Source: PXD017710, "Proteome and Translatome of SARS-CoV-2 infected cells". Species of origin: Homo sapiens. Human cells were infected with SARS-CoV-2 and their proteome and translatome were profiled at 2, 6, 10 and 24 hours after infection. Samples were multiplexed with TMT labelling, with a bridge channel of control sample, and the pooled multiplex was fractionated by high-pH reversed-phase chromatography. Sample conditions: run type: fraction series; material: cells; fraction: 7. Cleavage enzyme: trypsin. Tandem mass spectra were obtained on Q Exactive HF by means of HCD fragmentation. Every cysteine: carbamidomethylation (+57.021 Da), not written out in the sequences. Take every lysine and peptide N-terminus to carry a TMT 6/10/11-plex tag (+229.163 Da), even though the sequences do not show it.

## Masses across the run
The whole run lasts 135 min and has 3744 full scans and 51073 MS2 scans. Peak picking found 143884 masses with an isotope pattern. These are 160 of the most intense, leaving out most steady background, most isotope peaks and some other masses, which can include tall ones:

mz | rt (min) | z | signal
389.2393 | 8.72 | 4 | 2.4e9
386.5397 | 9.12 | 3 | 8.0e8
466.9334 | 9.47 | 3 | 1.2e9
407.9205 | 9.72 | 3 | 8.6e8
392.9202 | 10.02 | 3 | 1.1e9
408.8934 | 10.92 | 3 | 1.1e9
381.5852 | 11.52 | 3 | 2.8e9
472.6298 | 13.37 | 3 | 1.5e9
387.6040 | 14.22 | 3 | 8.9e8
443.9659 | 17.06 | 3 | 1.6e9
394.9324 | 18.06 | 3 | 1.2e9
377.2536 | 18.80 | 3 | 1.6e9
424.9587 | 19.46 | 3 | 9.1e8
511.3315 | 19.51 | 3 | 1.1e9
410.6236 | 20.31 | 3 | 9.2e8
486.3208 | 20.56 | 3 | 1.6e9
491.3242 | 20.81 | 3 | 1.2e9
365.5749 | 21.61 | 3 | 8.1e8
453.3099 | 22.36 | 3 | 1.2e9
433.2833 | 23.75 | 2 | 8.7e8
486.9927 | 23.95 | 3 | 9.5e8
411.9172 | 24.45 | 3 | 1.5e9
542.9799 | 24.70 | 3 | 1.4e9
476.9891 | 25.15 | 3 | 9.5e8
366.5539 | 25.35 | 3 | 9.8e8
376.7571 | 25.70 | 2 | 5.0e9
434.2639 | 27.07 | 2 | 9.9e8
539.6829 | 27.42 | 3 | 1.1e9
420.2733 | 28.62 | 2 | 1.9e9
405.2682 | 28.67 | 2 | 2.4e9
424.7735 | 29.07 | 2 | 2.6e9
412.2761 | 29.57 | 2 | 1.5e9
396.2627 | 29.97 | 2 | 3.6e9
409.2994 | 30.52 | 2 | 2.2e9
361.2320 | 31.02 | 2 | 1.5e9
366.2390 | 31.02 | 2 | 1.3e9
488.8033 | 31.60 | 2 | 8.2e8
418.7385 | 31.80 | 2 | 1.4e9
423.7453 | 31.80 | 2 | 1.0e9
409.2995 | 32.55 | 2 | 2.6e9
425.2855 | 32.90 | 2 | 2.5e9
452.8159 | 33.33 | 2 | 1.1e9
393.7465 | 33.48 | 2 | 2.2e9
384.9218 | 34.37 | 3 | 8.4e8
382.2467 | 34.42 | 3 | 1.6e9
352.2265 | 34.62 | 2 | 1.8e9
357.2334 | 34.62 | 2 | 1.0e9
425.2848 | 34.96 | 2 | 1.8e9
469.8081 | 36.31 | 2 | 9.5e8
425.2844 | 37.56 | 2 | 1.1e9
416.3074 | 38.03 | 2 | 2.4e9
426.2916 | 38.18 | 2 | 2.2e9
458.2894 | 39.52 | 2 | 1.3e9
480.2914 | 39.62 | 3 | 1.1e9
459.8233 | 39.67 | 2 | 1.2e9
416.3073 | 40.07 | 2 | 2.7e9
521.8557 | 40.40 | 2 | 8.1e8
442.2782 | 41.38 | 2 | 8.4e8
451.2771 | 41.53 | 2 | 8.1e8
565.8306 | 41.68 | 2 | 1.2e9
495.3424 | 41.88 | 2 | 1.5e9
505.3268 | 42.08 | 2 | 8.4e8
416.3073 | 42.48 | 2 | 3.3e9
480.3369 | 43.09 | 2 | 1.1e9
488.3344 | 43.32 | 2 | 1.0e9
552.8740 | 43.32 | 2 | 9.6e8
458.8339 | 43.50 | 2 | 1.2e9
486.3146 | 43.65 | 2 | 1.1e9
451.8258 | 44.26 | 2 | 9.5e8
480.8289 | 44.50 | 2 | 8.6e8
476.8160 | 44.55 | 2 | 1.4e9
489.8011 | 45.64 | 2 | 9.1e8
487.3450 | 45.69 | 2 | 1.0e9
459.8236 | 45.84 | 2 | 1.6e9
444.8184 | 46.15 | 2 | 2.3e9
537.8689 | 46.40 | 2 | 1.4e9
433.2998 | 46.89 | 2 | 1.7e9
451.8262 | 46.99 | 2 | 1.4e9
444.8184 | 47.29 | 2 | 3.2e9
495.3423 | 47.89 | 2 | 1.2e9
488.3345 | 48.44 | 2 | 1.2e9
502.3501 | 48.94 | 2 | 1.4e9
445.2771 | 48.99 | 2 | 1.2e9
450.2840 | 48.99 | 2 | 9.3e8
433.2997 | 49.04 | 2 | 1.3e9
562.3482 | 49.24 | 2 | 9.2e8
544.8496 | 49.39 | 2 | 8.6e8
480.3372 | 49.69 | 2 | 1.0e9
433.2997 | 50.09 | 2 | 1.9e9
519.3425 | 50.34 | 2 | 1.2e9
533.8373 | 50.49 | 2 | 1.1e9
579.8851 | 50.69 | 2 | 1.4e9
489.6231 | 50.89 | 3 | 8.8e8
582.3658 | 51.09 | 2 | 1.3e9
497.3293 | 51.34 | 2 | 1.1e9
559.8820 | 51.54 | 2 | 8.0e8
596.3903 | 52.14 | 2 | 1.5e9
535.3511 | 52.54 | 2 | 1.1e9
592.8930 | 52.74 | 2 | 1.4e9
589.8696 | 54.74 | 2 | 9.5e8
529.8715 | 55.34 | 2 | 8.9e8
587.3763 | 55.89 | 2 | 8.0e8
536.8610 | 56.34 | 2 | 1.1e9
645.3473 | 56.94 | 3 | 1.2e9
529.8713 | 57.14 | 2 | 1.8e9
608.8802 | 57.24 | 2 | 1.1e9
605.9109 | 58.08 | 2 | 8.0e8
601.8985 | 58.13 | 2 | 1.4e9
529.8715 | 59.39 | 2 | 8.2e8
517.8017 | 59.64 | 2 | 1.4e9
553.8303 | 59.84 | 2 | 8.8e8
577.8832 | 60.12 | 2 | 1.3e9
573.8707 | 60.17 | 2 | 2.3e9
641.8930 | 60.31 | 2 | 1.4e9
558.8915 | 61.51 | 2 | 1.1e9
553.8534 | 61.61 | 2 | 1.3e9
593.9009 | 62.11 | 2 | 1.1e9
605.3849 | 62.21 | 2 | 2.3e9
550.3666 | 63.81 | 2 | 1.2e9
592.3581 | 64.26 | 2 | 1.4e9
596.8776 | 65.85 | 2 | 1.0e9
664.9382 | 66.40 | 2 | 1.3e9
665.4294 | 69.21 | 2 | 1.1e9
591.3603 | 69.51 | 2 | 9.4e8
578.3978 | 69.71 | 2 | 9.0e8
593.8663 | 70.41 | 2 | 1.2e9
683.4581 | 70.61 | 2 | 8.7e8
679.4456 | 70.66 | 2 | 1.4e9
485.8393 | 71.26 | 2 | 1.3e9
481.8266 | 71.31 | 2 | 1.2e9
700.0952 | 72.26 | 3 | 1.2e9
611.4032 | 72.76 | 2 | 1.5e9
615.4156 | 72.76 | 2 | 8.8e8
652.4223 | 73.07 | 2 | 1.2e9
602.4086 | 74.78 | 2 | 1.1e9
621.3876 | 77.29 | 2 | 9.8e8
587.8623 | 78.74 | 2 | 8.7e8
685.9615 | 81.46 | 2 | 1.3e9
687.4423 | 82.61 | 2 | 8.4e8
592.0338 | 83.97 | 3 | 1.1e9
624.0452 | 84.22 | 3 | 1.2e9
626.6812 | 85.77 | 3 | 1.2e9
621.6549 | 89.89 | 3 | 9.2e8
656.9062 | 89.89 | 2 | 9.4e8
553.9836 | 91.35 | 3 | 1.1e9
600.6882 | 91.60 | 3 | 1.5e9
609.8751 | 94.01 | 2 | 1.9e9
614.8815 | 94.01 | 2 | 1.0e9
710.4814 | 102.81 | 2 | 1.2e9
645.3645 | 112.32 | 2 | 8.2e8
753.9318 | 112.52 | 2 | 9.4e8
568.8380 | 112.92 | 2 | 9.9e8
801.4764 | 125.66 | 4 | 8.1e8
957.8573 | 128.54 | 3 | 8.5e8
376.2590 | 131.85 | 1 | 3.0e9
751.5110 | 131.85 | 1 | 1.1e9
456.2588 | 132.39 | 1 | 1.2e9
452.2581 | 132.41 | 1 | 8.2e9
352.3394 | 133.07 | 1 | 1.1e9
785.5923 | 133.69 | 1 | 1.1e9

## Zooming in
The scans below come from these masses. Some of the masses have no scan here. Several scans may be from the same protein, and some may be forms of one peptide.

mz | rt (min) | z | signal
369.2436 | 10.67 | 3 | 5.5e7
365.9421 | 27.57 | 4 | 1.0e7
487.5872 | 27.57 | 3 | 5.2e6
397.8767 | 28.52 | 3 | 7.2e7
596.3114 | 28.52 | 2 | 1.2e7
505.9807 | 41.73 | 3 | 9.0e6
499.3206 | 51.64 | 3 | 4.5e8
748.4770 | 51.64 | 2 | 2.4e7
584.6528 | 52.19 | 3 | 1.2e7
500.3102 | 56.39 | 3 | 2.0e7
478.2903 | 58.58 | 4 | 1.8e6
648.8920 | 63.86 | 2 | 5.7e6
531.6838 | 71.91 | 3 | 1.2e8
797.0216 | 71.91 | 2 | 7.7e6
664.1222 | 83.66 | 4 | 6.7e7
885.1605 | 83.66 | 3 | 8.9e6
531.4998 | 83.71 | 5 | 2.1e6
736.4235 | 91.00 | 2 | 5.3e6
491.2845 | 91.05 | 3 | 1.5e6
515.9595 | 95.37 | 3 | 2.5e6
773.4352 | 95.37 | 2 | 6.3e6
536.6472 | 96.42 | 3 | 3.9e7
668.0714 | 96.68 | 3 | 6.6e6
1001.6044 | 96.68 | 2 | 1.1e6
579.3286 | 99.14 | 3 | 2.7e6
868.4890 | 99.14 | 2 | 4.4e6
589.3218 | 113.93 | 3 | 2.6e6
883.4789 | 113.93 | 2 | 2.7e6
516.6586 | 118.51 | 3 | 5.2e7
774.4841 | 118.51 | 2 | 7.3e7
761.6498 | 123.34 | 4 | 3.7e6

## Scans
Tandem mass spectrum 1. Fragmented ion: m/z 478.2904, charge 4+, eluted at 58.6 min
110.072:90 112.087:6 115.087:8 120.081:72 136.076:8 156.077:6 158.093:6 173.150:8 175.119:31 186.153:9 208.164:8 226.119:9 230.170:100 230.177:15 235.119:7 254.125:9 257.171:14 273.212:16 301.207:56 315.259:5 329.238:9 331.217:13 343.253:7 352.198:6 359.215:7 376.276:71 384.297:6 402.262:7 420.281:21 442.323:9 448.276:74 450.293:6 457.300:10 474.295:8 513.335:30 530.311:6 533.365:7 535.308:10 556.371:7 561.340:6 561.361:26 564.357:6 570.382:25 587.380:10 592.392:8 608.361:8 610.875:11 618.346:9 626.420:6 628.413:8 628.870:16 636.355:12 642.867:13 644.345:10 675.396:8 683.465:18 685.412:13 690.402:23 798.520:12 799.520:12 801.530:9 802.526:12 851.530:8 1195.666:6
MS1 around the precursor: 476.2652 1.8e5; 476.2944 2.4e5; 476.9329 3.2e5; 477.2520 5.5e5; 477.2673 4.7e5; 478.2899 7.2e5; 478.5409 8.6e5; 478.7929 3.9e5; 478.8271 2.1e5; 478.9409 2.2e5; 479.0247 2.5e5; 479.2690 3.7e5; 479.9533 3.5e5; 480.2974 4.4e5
Labelled peaks:
110.072,immonium H
112.087,immonium R-NH3
120.081,immonium F
226.119,internal PQ
230.170,whole tag
257.171,y2++
273.212,a1
301.207,b1
376.276,y1
420.281,a2
448.276,b2
513.335,y2
530.311,b7++
533.365,a3
561.340,y7++
561.361,b3
610.875,y8++
626.420,y3
642.867,b9++
675.396,y9++
690.402,b4
851.530,y5
Best candidate: AFLEVNRPQIHK
Reliability: confident

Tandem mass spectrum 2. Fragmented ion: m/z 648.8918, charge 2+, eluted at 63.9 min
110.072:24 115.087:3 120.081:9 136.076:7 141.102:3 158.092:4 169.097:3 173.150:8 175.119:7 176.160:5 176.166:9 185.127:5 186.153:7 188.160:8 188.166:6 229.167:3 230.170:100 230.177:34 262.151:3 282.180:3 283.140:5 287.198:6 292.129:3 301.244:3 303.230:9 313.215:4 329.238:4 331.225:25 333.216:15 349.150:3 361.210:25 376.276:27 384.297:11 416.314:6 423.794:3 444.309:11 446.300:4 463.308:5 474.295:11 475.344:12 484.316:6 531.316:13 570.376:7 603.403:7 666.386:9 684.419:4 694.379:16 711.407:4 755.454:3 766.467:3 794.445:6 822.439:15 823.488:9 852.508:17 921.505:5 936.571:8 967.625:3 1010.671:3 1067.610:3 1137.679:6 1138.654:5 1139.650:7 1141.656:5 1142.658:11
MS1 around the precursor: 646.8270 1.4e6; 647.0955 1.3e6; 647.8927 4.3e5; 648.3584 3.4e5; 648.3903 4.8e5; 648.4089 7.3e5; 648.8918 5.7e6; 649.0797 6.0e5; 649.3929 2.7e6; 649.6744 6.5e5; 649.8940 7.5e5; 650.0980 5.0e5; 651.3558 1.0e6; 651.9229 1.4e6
Labelled peaks:
136.076,immonium Y
230.170,whole tag
333.216,a1
349.150,internal GYQ
361.210,b1
376.276,y1
446.300,a2
474.295,b2
475.344,y2
531.316,b3
603.403,y3
666.386,a4
694.379,b4
766.467,y4
794.445,a5
822.439,b5
823.488,y5
921.505,b6
936.571,y6
Best candidate: MLGYQVK
Reliability: confident

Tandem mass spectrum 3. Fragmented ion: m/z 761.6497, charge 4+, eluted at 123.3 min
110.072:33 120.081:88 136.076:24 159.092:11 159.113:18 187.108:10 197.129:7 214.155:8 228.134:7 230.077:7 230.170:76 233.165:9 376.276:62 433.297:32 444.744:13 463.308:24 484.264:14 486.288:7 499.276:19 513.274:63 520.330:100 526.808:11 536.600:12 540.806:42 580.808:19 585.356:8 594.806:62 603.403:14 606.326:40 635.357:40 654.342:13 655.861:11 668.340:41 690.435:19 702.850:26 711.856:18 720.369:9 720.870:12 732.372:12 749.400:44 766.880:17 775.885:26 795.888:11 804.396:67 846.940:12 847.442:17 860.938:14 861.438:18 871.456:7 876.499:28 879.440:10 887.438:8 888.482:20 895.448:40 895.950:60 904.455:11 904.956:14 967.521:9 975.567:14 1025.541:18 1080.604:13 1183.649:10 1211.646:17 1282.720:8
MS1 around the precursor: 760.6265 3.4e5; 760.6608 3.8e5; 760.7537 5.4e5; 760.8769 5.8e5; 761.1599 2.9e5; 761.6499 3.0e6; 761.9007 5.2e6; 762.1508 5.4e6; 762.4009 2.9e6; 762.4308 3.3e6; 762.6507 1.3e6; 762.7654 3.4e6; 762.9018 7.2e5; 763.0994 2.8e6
Labelled peaks:
110.072,immonium H
120.081,immonium F
136.076,immonium Y
159.113,internal SV-CO
187.108,internal SV
228.134,internal VQ
230.077,internal ND
230.170,whole tag
376.276,y1
444.744,b5++
463.308,y2
513.274,b6++
520.330,y3
536.600,b11+++
594.806,b7++
635.357,y4
668.340,b8++
702.850,b9-H2O++
711.856,b9++
732.372,y5-NH3
749.400,y5
766.880,b10-H2O++
775.885,b10++
795.888,b11-NH3++
804.396,b11++
860.938,b12++
861.438,b12++ M+1
871.456,b5-NH3
879.440,y6-NH3
888.482,b5
895.448,b13-H2O++
895.950,b13-H2O++ M+1
904.455,b13++
904.956,b13++ M+1
1025.541,b6
Best candidate: LREMEHYFSQGLSVQLFNDGSK
Reliability: confident

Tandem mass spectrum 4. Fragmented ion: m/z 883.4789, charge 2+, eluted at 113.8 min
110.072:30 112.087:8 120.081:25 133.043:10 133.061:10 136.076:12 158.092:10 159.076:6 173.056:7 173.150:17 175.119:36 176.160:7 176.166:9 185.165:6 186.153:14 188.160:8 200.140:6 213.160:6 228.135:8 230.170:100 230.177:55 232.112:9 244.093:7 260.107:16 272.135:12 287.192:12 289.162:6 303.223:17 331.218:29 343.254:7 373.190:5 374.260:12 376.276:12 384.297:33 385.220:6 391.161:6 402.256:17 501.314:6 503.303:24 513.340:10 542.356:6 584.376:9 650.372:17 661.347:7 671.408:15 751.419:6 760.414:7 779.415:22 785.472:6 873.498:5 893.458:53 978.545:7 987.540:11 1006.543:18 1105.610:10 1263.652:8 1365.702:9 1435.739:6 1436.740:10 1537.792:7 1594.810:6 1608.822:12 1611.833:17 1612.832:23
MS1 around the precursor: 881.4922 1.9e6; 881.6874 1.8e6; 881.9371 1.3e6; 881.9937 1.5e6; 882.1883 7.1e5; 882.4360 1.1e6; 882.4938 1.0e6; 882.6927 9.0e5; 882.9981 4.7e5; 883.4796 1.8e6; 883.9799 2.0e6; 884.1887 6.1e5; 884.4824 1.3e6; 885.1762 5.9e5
Labelled peaks:
112.087,immonium R-NH3
120.081,immonium F
133.043,immonium C(cam)
158.092,y1-NH3
175.119,y1
230.170,whole tag
272.135,y2-NH3
289.162,y2
303.223,a1
331.218,b1
373.190,internal IVC
374.260,a2
385.220,y3-NH3
391.161,internal FEN
402.256,b2
501.314,y4
503.303,b3
650.372,b4
661.347,y5
751.419,a5
760.414,y6
779.415,b5
873.498,y7
893.458,b6
978.545,a7
987.540,y8
1006.543,b7
1105.610,b8
1263.652,y10
1435.739,y12
1436.740,y12 M+1
Best candidate: TATFENIVCVLNR
Reliability: confident

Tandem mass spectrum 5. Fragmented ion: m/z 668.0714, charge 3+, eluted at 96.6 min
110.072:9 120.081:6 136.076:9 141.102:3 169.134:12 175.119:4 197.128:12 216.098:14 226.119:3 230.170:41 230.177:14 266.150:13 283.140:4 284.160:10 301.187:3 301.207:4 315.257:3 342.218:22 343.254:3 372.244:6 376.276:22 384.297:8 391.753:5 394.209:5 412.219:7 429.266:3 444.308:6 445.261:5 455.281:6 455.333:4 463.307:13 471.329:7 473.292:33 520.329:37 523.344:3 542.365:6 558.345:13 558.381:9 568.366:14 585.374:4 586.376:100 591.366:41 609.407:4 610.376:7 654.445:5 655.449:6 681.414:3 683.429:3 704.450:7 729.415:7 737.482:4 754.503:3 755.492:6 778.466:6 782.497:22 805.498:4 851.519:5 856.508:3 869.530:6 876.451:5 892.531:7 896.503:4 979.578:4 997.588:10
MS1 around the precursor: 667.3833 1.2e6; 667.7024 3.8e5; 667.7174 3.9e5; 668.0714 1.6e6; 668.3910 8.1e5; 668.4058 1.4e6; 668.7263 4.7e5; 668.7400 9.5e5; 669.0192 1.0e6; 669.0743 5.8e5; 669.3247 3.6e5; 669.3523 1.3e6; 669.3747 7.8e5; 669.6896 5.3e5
Labelled peaks:
169.134,internal PV-CO
197.128,internal PV
216.098,internal SQ
230.170,whole tag
266.150,internal PVS-H2O
284.160,internal PVS
301.207,b1
372.244,b2
376.276,y1
412.219,internal PVSQ
455.281,b3-H2O
463.307,y2
473.292,b3
520.329,y3
558.381,a4
568.366,b4-H2O
586.376,b4
591.366,y4
683.429,b5
704.450,y5
754.503,a6
782.497,b6
805.498,y6
851.519,b7-H2O
869.530,b7
892.531,y7
979.578,b8-H2O
997.588,b8
Best candidate: AATIPVSQISTIAGSK
Reliability: confident
Probably co-isolated: QSLPATSIPTPASFK, charge 3, m/z 668.39; its peaks: b2 445.261, y2 523.344, b3 558.345, y3 610.376, y4 681.414, y5 778.466

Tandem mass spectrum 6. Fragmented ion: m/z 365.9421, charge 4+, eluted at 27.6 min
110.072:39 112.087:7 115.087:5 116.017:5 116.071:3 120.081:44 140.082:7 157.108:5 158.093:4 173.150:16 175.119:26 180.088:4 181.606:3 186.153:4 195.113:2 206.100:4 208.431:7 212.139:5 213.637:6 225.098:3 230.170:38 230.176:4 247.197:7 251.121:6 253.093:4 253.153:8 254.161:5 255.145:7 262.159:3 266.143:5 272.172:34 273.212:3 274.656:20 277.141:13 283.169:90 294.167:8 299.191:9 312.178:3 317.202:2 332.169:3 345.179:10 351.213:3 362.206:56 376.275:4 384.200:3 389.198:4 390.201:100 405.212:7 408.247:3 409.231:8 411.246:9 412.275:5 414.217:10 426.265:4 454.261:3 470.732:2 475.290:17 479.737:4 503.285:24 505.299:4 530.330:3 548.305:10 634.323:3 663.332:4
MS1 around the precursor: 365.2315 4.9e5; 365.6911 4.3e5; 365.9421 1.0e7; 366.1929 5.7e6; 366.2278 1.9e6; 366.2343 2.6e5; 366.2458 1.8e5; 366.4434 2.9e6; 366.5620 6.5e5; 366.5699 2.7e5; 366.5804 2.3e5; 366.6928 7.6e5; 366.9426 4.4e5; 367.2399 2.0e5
Labelled peaks:
110.072,immonium H
112.087,immonium R-NH3
120.081,immonium F
157.108,y1-H2O
158.093,y1-NH3
175.119,y1
225.098,internal DH-CO
230.170,whole tag
253.093,internal DH
254.161,y2-H2O
255.145,y2-NH3
272.172,y2
274.656,y4-NH3++
283.169,y4++
294.167,internal HR
332.169,y5-NH3++
362.206,a1
390.201,b1
405.212,y6-H2O++
411.246,y3-NH3
414.217,y6++
470.732,y7-H2O++
475.290,a2
479.737,y7++
503.285,b2
548.305,y4-NH3
634.323,b3
663.332,y5-NH3
Best candidate: CLMFDHRPR
Reliability: confident

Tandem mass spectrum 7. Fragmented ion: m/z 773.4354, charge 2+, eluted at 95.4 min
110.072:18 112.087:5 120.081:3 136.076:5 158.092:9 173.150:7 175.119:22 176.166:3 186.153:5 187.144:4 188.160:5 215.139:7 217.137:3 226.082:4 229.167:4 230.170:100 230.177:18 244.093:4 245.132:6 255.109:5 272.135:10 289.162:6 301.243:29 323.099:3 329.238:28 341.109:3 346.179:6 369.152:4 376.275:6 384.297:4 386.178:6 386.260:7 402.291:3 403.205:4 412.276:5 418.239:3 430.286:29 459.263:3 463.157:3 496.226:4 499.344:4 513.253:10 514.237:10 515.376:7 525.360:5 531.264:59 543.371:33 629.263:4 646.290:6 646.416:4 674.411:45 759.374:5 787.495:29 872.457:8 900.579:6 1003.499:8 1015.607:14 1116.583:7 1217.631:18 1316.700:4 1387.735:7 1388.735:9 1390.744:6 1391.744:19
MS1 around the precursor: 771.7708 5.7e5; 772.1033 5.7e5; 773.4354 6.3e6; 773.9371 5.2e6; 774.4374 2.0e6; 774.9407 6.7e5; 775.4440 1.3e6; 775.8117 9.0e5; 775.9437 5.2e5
Labelled peaks:
112.087,immonium R-NH3
158.092,y1-NH3
175.119,y1
187.144,internal TL-CO
215.139,internal TL
217.137,internal LM-CO
230.170,whole tag
244.093,internal DQ
245.132,internal LM
272.135,y2-NH3
289.162,y2
301.243,a1
329.238,b1
346.179,internal TLM
386.178,y3-NH3
402.291,a2
403.205,y3
412.276,b2-H2O
430.286,b2
459.263,internal TLML
513.253,y4-H2O
514.237,y4-NH3
515.376,a3
525.360,b3-H2O
531.264,y4
543.371,b3
629.263,y5-NH3
646.290,y5
646.416,a4
674.411,b4
759.374,y6
787.495,b5
872.457,y7
900.579,b6
1003.499,y8
1015.607,b7
1116.583,y9
1217.631,y10
Best candidate: VTLMLLDQNNR
Reliability: confident

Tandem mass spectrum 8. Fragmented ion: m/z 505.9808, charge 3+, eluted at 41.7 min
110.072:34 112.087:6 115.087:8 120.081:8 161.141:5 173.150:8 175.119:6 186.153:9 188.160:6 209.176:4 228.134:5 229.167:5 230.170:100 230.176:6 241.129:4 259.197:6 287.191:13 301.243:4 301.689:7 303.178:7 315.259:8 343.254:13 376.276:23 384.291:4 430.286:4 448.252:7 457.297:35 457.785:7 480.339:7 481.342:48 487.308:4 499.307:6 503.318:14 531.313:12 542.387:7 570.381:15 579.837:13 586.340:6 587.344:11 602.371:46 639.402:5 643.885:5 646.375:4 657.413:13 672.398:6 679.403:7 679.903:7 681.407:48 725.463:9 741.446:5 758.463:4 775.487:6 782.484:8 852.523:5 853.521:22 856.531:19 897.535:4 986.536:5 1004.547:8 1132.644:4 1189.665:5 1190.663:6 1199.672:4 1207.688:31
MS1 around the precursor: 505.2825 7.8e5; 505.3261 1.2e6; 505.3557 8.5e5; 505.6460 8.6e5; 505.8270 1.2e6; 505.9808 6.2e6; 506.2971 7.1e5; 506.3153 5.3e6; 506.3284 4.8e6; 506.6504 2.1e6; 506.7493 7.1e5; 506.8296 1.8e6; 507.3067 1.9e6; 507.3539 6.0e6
Labelled peaks:
112.087,immonium R-NH3
230.170,whole tag
301.689,y3++
315.259,a1
343.254,b1
376.276,y1
457.297,b2
457.785,b6++
487.308,y2-H2O
542.387,a3
570.381,b3
587.344,y8++
602.371,y3
639.402,b4-H2O
657.413,b4
758.463,b5
897.535,b6-NH3
Best candidate: LNLSTRPEK
Reliability: confident

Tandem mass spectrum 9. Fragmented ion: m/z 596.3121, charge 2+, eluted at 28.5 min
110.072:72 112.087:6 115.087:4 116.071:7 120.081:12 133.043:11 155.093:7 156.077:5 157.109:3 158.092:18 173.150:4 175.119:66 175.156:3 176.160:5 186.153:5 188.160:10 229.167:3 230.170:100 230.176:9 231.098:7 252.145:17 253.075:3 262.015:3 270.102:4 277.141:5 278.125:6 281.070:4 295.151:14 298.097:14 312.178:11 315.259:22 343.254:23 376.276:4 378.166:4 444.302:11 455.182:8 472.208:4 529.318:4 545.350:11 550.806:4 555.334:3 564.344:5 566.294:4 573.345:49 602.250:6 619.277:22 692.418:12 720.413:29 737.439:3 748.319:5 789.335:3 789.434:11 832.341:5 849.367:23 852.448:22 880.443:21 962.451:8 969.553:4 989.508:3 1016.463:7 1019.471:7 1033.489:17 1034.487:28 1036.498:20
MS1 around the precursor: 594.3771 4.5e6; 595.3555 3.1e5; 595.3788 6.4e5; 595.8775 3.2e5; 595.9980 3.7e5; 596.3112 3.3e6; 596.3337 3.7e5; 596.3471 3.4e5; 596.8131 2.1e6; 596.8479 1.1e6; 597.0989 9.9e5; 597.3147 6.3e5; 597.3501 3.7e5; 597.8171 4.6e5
Labelled peaks:
110.072,immonium H
112.087,immonium R-NH3
120.081,immonium F
133.043,immonium C(cam)
157.109,y1-H2O
158.092,y1-NH3
175.119,y1
230.170,whole tag
231.098,internal TE
270.102,internal CH-CO
295.151,y2-NH3
298.097,internal CH
312.178,y2
315.259,a1
343.254,b1
378.166,internal TEF
444.302,b2
455.182,y3-NH3
472.208,y3
545.350,a3
555.334,b3-H2O
573.345,b3
602.250,y4-NH3
619.277,y4
692.418,a4
720.413,b4
748.319,y5
832.341,y6-NH3
849.367,y6
852.448,a5
880.443,b5
Best candidate: ITEFCHR
Reliability: confident

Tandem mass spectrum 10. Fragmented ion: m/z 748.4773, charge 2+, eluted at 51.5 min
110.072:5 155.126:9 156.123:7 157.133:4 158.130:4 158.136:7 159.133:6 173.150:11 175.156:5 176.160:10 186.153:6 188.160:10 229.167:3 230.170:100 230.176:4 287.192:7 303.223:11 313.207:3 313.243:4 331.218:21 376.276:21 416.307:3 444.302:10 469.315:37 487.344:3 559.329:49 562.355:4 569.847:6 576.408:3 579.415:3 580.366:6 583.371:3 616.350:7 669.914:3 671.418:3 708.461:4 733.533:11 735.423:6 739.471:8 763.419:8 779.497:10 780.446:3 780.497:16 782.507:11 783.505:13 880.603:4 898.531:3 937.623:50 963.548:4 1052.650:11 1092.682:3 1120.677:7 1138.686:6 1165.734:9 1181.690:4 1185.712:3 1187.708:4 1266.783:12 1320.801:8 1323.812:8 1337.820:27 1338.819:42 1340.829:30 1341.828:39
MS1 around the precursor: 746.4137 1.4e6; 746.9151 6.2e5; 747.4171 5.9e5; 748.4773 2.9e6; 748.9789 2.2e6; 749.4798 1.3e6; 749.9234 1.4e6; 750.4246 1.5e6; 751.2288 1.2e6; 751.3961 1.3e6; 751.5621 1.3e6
Labelled peaks:
230.170,whole tag
303.223,a1
331.218,b1
376.276,y1
416.307,a2
444.302,b2
469.315,y4++
559.329,b3
562.355,internal GFK
583.371,y6++
616.350,b4
733.533,y2
735.423,a5
739.471,precursor-H2O++
763.419,b5
880.603,y3
937.623,y4
1052.650,y5
1092.682,a6
1120.677,b6
1165.734,y6
Best candidate: TLDGFKK
Reliability: confident

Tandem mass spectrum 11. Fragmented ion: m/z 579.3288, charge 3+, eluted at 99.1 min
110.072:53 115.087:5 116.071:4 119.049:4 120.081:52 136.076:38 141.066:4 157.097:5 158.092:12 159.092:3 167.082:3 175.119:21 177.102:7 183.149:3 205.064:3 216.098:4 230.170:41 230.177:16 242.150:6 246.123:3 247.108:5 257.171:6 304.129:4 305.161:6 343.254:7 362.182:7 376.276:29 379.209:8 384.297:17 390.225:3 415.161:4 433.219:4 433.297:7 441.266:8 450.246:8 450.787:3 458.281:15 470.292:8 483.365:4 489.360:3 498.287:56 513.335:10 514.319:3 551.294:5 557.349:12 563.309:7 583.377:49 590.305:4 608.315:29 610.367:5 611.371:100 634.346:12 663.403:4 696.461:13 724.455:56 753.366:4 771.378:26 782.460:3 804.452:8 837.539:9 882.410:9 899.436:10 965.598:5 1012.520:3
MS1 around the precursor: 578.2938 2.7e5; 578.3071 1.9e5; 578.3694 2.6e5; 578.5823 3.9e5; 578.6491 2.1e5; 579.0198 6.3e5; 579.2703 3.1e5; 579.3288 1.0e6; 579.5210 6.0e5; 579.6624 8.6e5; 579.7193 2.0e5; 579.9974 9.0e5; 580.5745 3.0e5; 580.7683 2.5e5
Labelled peaks:
120.081,immonium F
136.076,immonium Y
158.092,y1-NH3
175.119,y1
230.170,whole tag
242.150,internal LQ
305.161,y2-NH3
362.182,y3-NH3
379.209,y3
433.219,y4-NH3
441.266,b2
450.246,y4
470.292,a3
498.287,b3
551.294,y5
563.309,y10++
583.377,a4
590.305,y6-H2O
608.315,y6
611.371,b4
696.461,a5
724.455,b5
753.366,y7-H2O
771.378,y7
837.539,b6
882.410,y8-NH3
899.436,y8
965.598,b7
1012.520,y9
Best candidate: PNGLILQYGTAGFR
Reliability: confident

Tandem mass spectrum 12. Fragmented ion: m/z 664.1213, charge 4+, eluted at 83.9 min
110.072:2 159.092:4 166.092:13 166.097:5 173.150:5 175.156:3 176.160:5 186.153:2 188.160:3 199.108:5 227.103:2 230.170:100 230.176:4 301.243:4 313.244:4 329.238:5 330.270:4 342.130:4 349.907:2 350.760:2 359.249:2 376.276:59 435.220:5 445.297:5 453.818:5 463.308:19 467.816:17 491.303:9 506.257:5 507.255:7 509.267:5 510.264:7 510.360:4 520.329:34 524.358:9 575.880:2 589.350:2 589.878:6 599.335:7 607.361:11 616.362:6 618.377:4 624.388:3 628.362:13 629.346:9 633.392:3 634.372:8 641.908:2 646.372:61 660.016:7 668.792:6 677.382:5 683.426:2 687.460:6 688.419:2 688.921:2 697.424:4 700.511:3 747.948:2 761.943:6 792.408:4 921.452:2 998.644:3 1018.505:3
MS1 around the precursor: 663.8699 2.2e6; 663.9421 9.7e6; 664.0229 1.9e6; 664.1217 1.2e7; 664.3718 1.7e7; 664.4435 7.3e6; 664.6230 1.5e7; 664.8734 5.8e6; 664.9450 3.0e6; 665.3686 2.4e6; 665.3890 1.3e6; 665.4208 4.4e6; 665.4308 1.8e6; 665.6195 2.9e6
Labelled peaks:
110.072,immonium H
159.092,immonium W
230.170,whole tag
342.130,internal PED
349.907,b5+++
350.760,b2++
359.249,y1-NH3
376.276,y1
467.816,b4++
491.303,y2
524.358,b5++
589.878,b6++
624.388,b7-H2O++
633.392,b7++
677.382,y3
688.419,b8-H2O++
688.921,b8-H2O++ M+1
697.424,b8++
700.511,b2
761.943,b9++
792.408,y4
921.452,y5
1018.505,y6
Best candidate: IKPHLMSQELPEDWDK
Reliability: confident

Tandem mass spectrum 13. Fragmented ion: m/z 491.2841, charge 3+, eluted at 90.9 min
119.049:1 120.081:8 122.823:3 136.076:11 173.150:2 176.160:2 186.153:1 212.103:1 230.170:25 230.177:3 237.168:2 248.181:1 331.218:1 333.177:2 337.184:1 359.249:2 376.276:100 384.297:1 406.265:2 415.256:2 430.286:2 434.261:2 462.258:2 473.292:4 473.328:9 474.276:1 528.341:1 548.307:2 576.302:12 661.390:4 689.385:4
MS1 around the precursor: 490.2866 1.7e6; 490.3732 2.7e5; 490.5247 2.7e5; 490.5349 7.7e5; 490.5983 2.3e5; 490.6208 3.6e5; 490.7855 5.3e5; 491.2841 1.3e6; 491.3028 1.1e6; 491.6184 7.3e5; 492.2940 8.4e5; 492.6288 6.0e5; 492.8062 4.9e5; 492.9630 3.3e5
Labelled peaks:
120.081,immonium F
136.076,immonium Y
230.170,whole tag
237.168,y2++
331.218,b1
359.249,y1-NH3
376.276,y1
434.261,a2
462.258,b2
473.328,y2
548.307,a3
576.302,b3
661.390,a4
689.385,b4
Best candidate: TMNIYFPK
Reliability: confident

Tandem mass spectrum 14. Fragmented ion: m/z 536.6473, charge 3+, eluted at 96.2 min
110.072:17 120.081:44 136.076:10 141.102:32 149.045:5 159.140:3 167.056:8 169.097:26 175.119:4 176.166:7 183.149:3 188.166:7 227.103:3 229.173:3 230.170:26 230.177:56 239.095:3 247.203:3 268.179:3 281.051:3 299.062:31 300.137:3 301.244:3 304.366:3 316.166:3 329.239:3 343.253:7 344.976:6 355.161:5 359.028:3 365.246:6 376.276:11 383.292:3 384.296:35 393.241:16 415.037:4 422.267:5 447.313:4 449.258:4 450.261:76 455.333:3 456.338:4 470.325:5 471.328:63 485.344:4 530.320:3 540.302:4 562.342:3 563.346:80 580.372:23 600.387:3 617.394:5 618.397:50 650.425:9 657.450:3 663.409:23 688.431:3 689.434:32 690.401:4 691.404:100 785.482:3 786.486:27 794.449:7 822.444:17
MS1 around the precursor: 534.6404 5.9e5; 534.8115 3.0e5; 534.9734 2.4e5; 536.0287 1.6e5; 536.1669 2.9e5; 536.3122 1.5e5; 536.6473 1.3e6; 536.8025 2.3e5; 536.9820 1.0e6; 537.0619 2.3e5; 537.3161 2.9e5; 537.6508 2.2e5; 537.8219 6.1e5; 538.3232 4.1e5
Labelled peaks: nothing assigned
Best candidate: unassigned

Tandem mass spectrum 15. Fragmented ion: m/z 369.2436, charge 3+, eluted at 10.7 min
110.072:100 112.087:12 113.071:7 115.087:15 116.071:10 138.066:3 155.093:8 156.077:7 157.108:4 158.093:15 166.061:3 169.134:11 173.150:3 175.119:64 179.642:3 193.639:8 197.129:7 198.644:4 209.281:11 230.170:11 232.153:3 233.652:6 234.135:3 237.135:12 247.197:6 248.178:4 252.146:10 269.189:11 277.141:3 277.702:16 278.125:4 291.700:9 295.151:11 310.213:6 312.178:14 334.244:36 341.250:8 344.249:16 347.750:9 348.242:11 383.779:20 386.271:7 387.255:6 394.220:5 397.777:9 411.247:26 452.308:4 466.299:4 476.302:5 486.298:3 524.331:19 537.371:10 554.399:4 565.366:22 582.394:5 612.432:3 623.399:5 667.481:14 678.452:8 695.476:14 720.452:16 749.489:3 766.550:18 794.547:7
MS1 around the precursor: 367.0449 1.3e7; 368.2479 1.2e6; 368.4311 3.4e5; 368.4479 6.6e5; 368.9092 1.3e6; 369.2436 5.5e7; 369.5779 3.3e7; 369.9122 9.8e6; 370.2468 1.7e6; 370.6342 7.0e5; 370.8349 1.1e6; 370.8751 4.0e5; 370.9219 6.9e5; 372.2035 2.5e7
Labelled peaks:
110.072,immonium H
112.087,immonium R-NH3
157.108,y1-H2O
158.093,y1-NH3
169.134,internal PV-CO
175.119,y1
193.639,b1++
197.129,internal PV
230.170,whole tag
233.652,b2-NH3++
237.135,internal VH
291.700,b3++
295.151,y2-NH3
310.213,internal PVI
312.178,y2
348.242,b4++
386.271,b1
394.220,y3-NH3
397.777,b5++
411.247,y3
524.331,y4
554.399,a3
565.366,b3-NH3
582.394,b3
623.399,y5
667.481,a4
678.452,b4-NH3
695.476,b4
720.452,y6
766.550,a5
794.547,b5
Best candidate: RPVIVHR
Reliability: confident

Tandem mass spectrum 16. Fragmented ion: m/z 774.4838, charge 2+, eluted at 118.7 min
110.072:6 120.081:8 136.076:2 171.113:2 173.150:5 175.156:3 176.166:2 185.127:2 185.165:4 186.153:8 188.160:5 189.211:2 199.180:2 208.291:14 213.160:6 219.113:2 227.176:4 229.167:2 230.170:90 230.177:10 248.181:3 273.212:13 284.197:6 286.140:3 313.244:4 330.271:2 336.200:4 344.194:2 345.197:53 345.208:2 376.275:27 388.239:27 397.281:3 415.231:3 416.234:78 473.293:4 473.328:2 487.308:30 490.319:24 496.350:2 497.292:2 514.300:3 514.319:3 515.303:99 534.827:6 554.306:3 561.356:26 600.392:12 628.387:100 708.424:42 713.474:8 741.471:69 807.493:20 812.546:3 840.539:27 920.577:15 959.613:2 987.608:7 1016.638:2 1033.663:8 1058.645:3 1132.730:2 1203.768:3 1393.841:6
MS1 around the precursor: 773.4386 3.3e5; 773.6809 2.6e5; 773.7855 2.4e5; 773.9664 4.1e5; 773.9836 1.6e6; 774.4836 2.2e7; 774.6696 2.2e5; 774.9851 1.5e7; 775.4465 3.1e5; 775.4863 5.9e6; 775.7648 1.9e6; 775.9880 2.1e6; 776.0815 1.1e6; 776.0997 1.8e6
Labelled peaks:
120.081,immonium F
171.113,internal AV
185.165,internal VL-CO
199.180,internal LL-CO
213.160,internal VL
219.113,internal FA
227.176,internal LL
230.170,whole tag
284.197,internal AVL
345.197,b1
376.275,y1
388.239,a2
397.281,internal AVLL
416.234,b2
473.293,y2-NH3
487.308,a3
490.319,y2
497.292,b3-H2O
515.303,b3
561.356,y3
600.392,a4
628.387,b4
708.424,y4
713.474,a5
741.471,b5
807.493,y5
812.546,a6
840.539,b6
920.577,y6
959.613,a7
987.608,b7
1016.638,y7-NH3
1033.663,y7
1058.645,b8
1132.730,y8
1203.768,y9
Best candidate: DAVLLVFANK
Reliability: confident

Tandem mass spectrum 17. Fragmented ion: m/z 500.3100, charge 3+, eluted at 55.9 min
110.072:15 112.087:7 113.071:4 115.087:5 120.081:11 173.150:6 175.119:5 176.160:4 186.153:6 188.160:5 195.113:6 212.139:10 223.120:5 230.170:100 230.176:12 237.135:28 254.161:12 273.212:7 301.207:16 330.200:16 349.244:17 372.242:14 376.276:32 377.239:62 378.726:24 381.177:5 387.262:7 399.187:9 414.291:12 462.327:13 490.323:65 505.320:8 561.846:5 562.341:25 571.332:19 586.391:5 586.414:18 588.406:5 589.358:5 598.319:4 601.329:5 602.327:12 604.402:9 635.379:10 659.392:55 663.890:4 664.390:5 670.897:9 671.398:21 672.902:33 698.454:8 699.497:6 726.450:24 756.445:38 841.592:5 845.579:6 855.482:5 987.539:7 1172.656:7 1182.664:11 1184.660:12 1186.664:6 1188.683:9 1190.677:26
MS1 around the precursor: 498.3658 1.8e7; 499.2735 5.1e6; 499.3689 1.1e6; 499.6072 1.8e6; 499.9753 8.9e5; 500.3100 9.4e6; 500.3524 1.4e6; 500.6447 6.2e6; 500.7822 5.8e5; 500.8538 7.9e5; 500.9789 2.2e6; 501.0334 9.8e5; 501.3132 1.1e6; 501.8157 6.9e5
Labelled peaks:
112.087,immonium R-NH3
120.081,immonium F
195.113,internal PP
230.170,whole tag
254.161,internal PR
330.200,y4++
349.244,a1
372.242,b4++
376.276,y1
377.239,b1
378.726,y5++
381.177,internal PPGE
462.327,a2
490.323,b2
505.320,y2
561.846,y8++
562.341,y3
659.392,y4
726.450,b4-NH3
756.445,y5
Best candidate: FLPRPPGEK
Reliability: confident

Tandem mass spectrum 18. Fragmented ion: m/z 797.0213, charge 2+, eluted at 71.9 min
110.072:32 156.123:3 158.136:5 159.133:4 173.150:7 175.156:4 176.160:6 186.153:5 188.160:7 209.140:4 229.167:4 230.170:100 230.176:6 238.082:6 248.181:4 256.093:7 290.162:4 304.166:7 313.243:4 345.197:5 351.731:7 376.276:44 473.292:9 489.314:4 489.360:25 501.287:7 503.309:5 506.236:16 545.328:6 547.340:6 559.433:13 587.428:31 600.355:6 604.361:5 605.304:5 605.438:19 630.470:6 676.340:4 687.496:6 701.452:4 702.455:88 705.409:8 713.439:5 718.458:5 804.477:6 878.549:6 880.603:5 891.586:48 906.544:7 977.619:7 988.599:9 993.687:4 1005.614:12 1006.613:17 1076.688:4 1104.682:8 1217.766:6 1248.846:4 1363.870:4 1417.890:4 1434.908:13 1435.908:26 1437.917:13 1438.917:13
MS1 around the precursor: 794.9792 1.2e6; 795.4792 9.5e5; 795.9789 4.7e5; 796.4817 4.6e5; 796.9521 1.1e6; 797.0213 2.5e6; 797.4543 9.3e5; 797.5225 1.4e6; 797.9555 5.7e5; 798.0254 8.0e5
Labelled peaks:
230.170,whole tag
345.197,b1
376.276,y1
473.292,a3
501.287,b3
600.355,b4
713.439,b5
880.603,y3
993.687,y4
1217.766,b7
1248.846,y7
Best candidate: DGVVLFKK
Reliability: fairly confident

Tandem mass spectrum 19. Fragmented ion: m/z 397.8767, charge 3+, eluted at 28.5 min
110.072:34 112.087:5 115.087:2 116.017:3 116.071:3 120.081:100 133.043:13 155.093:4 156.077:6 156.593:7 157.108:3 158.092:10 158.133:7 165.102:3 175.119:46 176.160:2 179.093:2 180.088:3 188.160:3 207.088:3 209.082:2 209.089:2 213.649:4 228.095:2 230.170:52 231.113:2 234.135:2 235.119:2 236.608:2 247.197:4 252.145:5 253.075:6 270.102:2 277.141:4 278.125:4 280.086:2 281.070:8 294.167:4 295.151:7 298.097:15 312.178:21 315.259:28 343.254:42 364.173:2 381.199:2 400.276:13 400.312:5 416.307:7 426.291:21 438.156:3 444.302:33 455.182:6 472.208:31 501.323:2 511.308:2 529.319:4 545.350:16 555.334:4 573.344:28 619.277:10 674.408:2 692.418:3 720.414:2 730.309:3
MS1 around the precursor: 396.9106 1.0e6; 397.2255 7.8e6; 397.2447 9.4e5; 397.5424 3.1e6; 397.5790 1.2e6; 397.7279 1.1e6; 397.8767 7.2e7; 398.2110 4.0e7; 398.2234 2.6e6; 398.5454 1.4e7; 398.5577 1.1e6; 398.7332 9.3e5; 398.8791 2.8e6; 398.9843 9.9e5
Same neutral mass as scan 9, at another charge and at about the same time. Recurring here: scan 9's b1, b2, b3, b4, y1, y2, y3 and y4.
Labelled peaks:
110.072,immonium H
112.087,immonium R-NH3
120.081,immonium F
133.043,immonium C(cam)
156.593,y2++
157.108,y1-H2O
158.092,y1-NH3
175.119,y1
228.095,y3-NH3++
230.170,whole tag
236.608,y3++
270.102,internal CH-CO
294.167,y2-H2O
295.151,y2-NH3
298.097,internal CH
312.178,y2
315.259,a1
343.254,b1
416.307,a2
426.291,b2-H2O
444.302,b2
455.182,y3-NH3
472.208,y3
545.350,a3
555.334,b3-H2O
573.344,b3
619.277,y4
692.418,a4
720.414,b4
730.309,y5-H2O
Best candidate: ITEFCHR
Reliability: confident

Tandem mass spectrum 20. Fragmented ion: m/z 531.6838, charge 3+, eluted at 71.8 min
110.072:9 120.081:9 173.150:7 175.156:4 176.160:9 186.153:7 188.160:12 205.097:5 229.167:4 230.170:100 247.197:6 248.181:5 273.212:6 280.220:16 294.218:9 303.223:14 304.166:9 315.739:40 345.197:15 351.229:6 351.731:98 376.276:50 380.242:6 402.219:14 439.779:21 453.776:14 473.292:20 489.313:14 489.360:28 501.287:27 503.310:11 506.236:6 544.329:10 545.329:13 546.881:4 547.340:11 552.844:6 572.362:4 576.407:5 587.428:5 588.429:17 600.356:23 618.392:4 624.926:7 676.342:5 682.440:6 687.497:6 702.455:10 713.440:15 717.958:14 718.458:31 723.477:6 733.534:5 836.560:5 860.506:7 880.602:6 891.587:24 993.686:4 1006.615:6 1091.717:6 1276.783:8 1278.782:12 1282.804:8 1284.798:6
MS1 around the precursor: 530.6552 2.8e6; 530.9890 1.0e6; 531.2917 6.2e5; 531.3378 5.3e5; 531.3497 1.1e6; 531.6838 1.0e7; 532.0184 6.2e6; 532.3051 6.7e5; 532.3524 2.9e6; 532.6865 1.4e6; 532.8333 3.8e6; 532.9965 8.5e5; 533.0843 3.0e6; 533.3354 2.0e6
The same neutral mass as scan 18, in a different charge state and at about the same time. Recurring here: that scan's b1, b3, b4, b5, y1, y3 and y4.
Labelled peaks:
120.081,immonium F
230.170,whole tag
345.197,b1
376.276,y1
402.219,b2
473.292,a3
501.287,b3
546.881,y5++
572.362,a4
600.356,b4
624.926,y7++
713.440,b5
733.534,y2
860.506,b6
880.602,y3
993.686,y4
Best candidate: DGVVLFKK
Reliability: confident

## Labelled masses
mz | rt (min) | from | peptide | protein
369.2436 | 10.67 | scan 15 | RPVIVHR | TARS1
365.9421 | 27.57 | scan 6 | CLMFDHRPR | TARS1
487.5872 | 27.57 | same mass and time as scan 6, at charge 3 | CLMFDHRPR | TARS1
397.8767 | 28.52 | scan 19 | ITEFCHR | P4HB
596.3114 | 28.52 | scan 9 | ITEFCHR | P4HB
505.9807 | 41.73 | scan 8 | LNLSTRPEK | TARS1
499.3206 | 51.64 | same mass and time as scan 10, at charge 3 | TLDGFKK | P4HB
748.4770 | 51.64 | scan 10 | TLDGFKK | P4HB
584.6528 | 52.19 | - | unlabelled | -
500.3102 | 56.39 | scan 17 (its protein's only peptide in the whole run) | FLPRPPGEK | GAR1 (rests on one peptide)
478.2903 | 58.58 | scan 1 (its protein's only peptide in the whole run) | AFLEVNRPQIHK | HJURP (rests on one peptide)
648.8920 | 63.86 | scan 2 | MLGYQVK | GLE1
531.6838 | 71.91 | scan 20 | DGVVLFKK | P4HB
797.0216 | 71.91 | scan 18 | DGVVLFKK | P4HB
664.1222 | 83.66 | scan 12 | IKPHLMSQELPEDWDK | P4HB
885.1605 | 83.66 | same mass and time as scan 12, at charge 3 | IKPHLMSQELPEDWDK | P4HB
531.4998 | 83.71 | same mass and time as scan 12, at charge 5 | IKPHLMSQELPEDWDK | P4HB
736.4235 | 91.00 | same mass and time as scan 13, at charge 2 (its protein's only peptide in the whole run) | TMNIYFPK | PLAA (rests on one peptide)
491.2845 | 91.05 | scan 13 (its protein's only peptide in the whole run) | TMNIYFPK | PLAA (rests on one peptide)
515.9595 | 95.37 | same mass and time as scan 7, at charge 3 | VTLMLLDQNNR | TRAF2
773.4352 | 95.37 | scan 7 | VTLMLLDQNNR | TRAF2
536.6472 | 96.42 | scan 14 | unlabelled | -
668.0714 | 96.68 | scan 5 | AATIPVSQISTIAGSK | GLE1
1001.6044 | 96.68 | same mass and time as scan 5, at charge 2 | AATIPVSQISTIAGSK | GLE1
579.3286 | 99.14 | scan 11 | PNGLILQYGTAGFR | PGM3
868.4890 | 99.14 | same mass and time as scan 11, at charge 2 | PNGLILQYGTAGFR | PGM3
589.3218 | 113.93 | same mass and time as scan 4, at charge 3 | TATFENIVCVLNR | TRAF2
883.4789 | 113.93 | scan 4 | TATFENIVCVLNR | TRAF2
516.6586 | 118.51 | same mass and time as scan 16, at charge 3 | DAVLLVFANK | ARF1 (or a close relative)
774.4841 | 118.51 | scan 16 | DAVLLVFANK | ARF1 (or a close relative)
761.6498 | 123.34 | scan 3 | LREMEHYFSQGLSVQLFNDGSK | PGM3

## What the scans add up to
- Scans 2 and 5: 2 peptides of mRNA export factor GLE1 (GLE1, Q53GS7). These scans cover residues 425-440 and 550-556 of its 698 residues.
- Scans 3 and 11: 2 peptides of Phosphoacetylglucosamine mutase (PGM3, O95394). These scans cover residues 16-29 and 221-242 of its 542 residues.
- Scans 4 and 7: 2 peptides of TNF receptor-associated factor 2 (TRAF2, Q12933). These scans cover residues 279-291 and 430-440 of its 501 residues.
- Scans 6, 8 and 15: 3 peptides of Threonine--tRNA ligase 1, cytoplasmic (TARS1, P26639). These scans cover residues 417-425, 496-504 and 585-591 of its 723 residues.
- Scans 9, 10, 12, 18, 19 and 20: 4 peptides of Protein disulfide-isomerase (P4HB, P07237). These scans cover residues 201-208, 339-345, 351-366 and 462-468 of its 508 residues.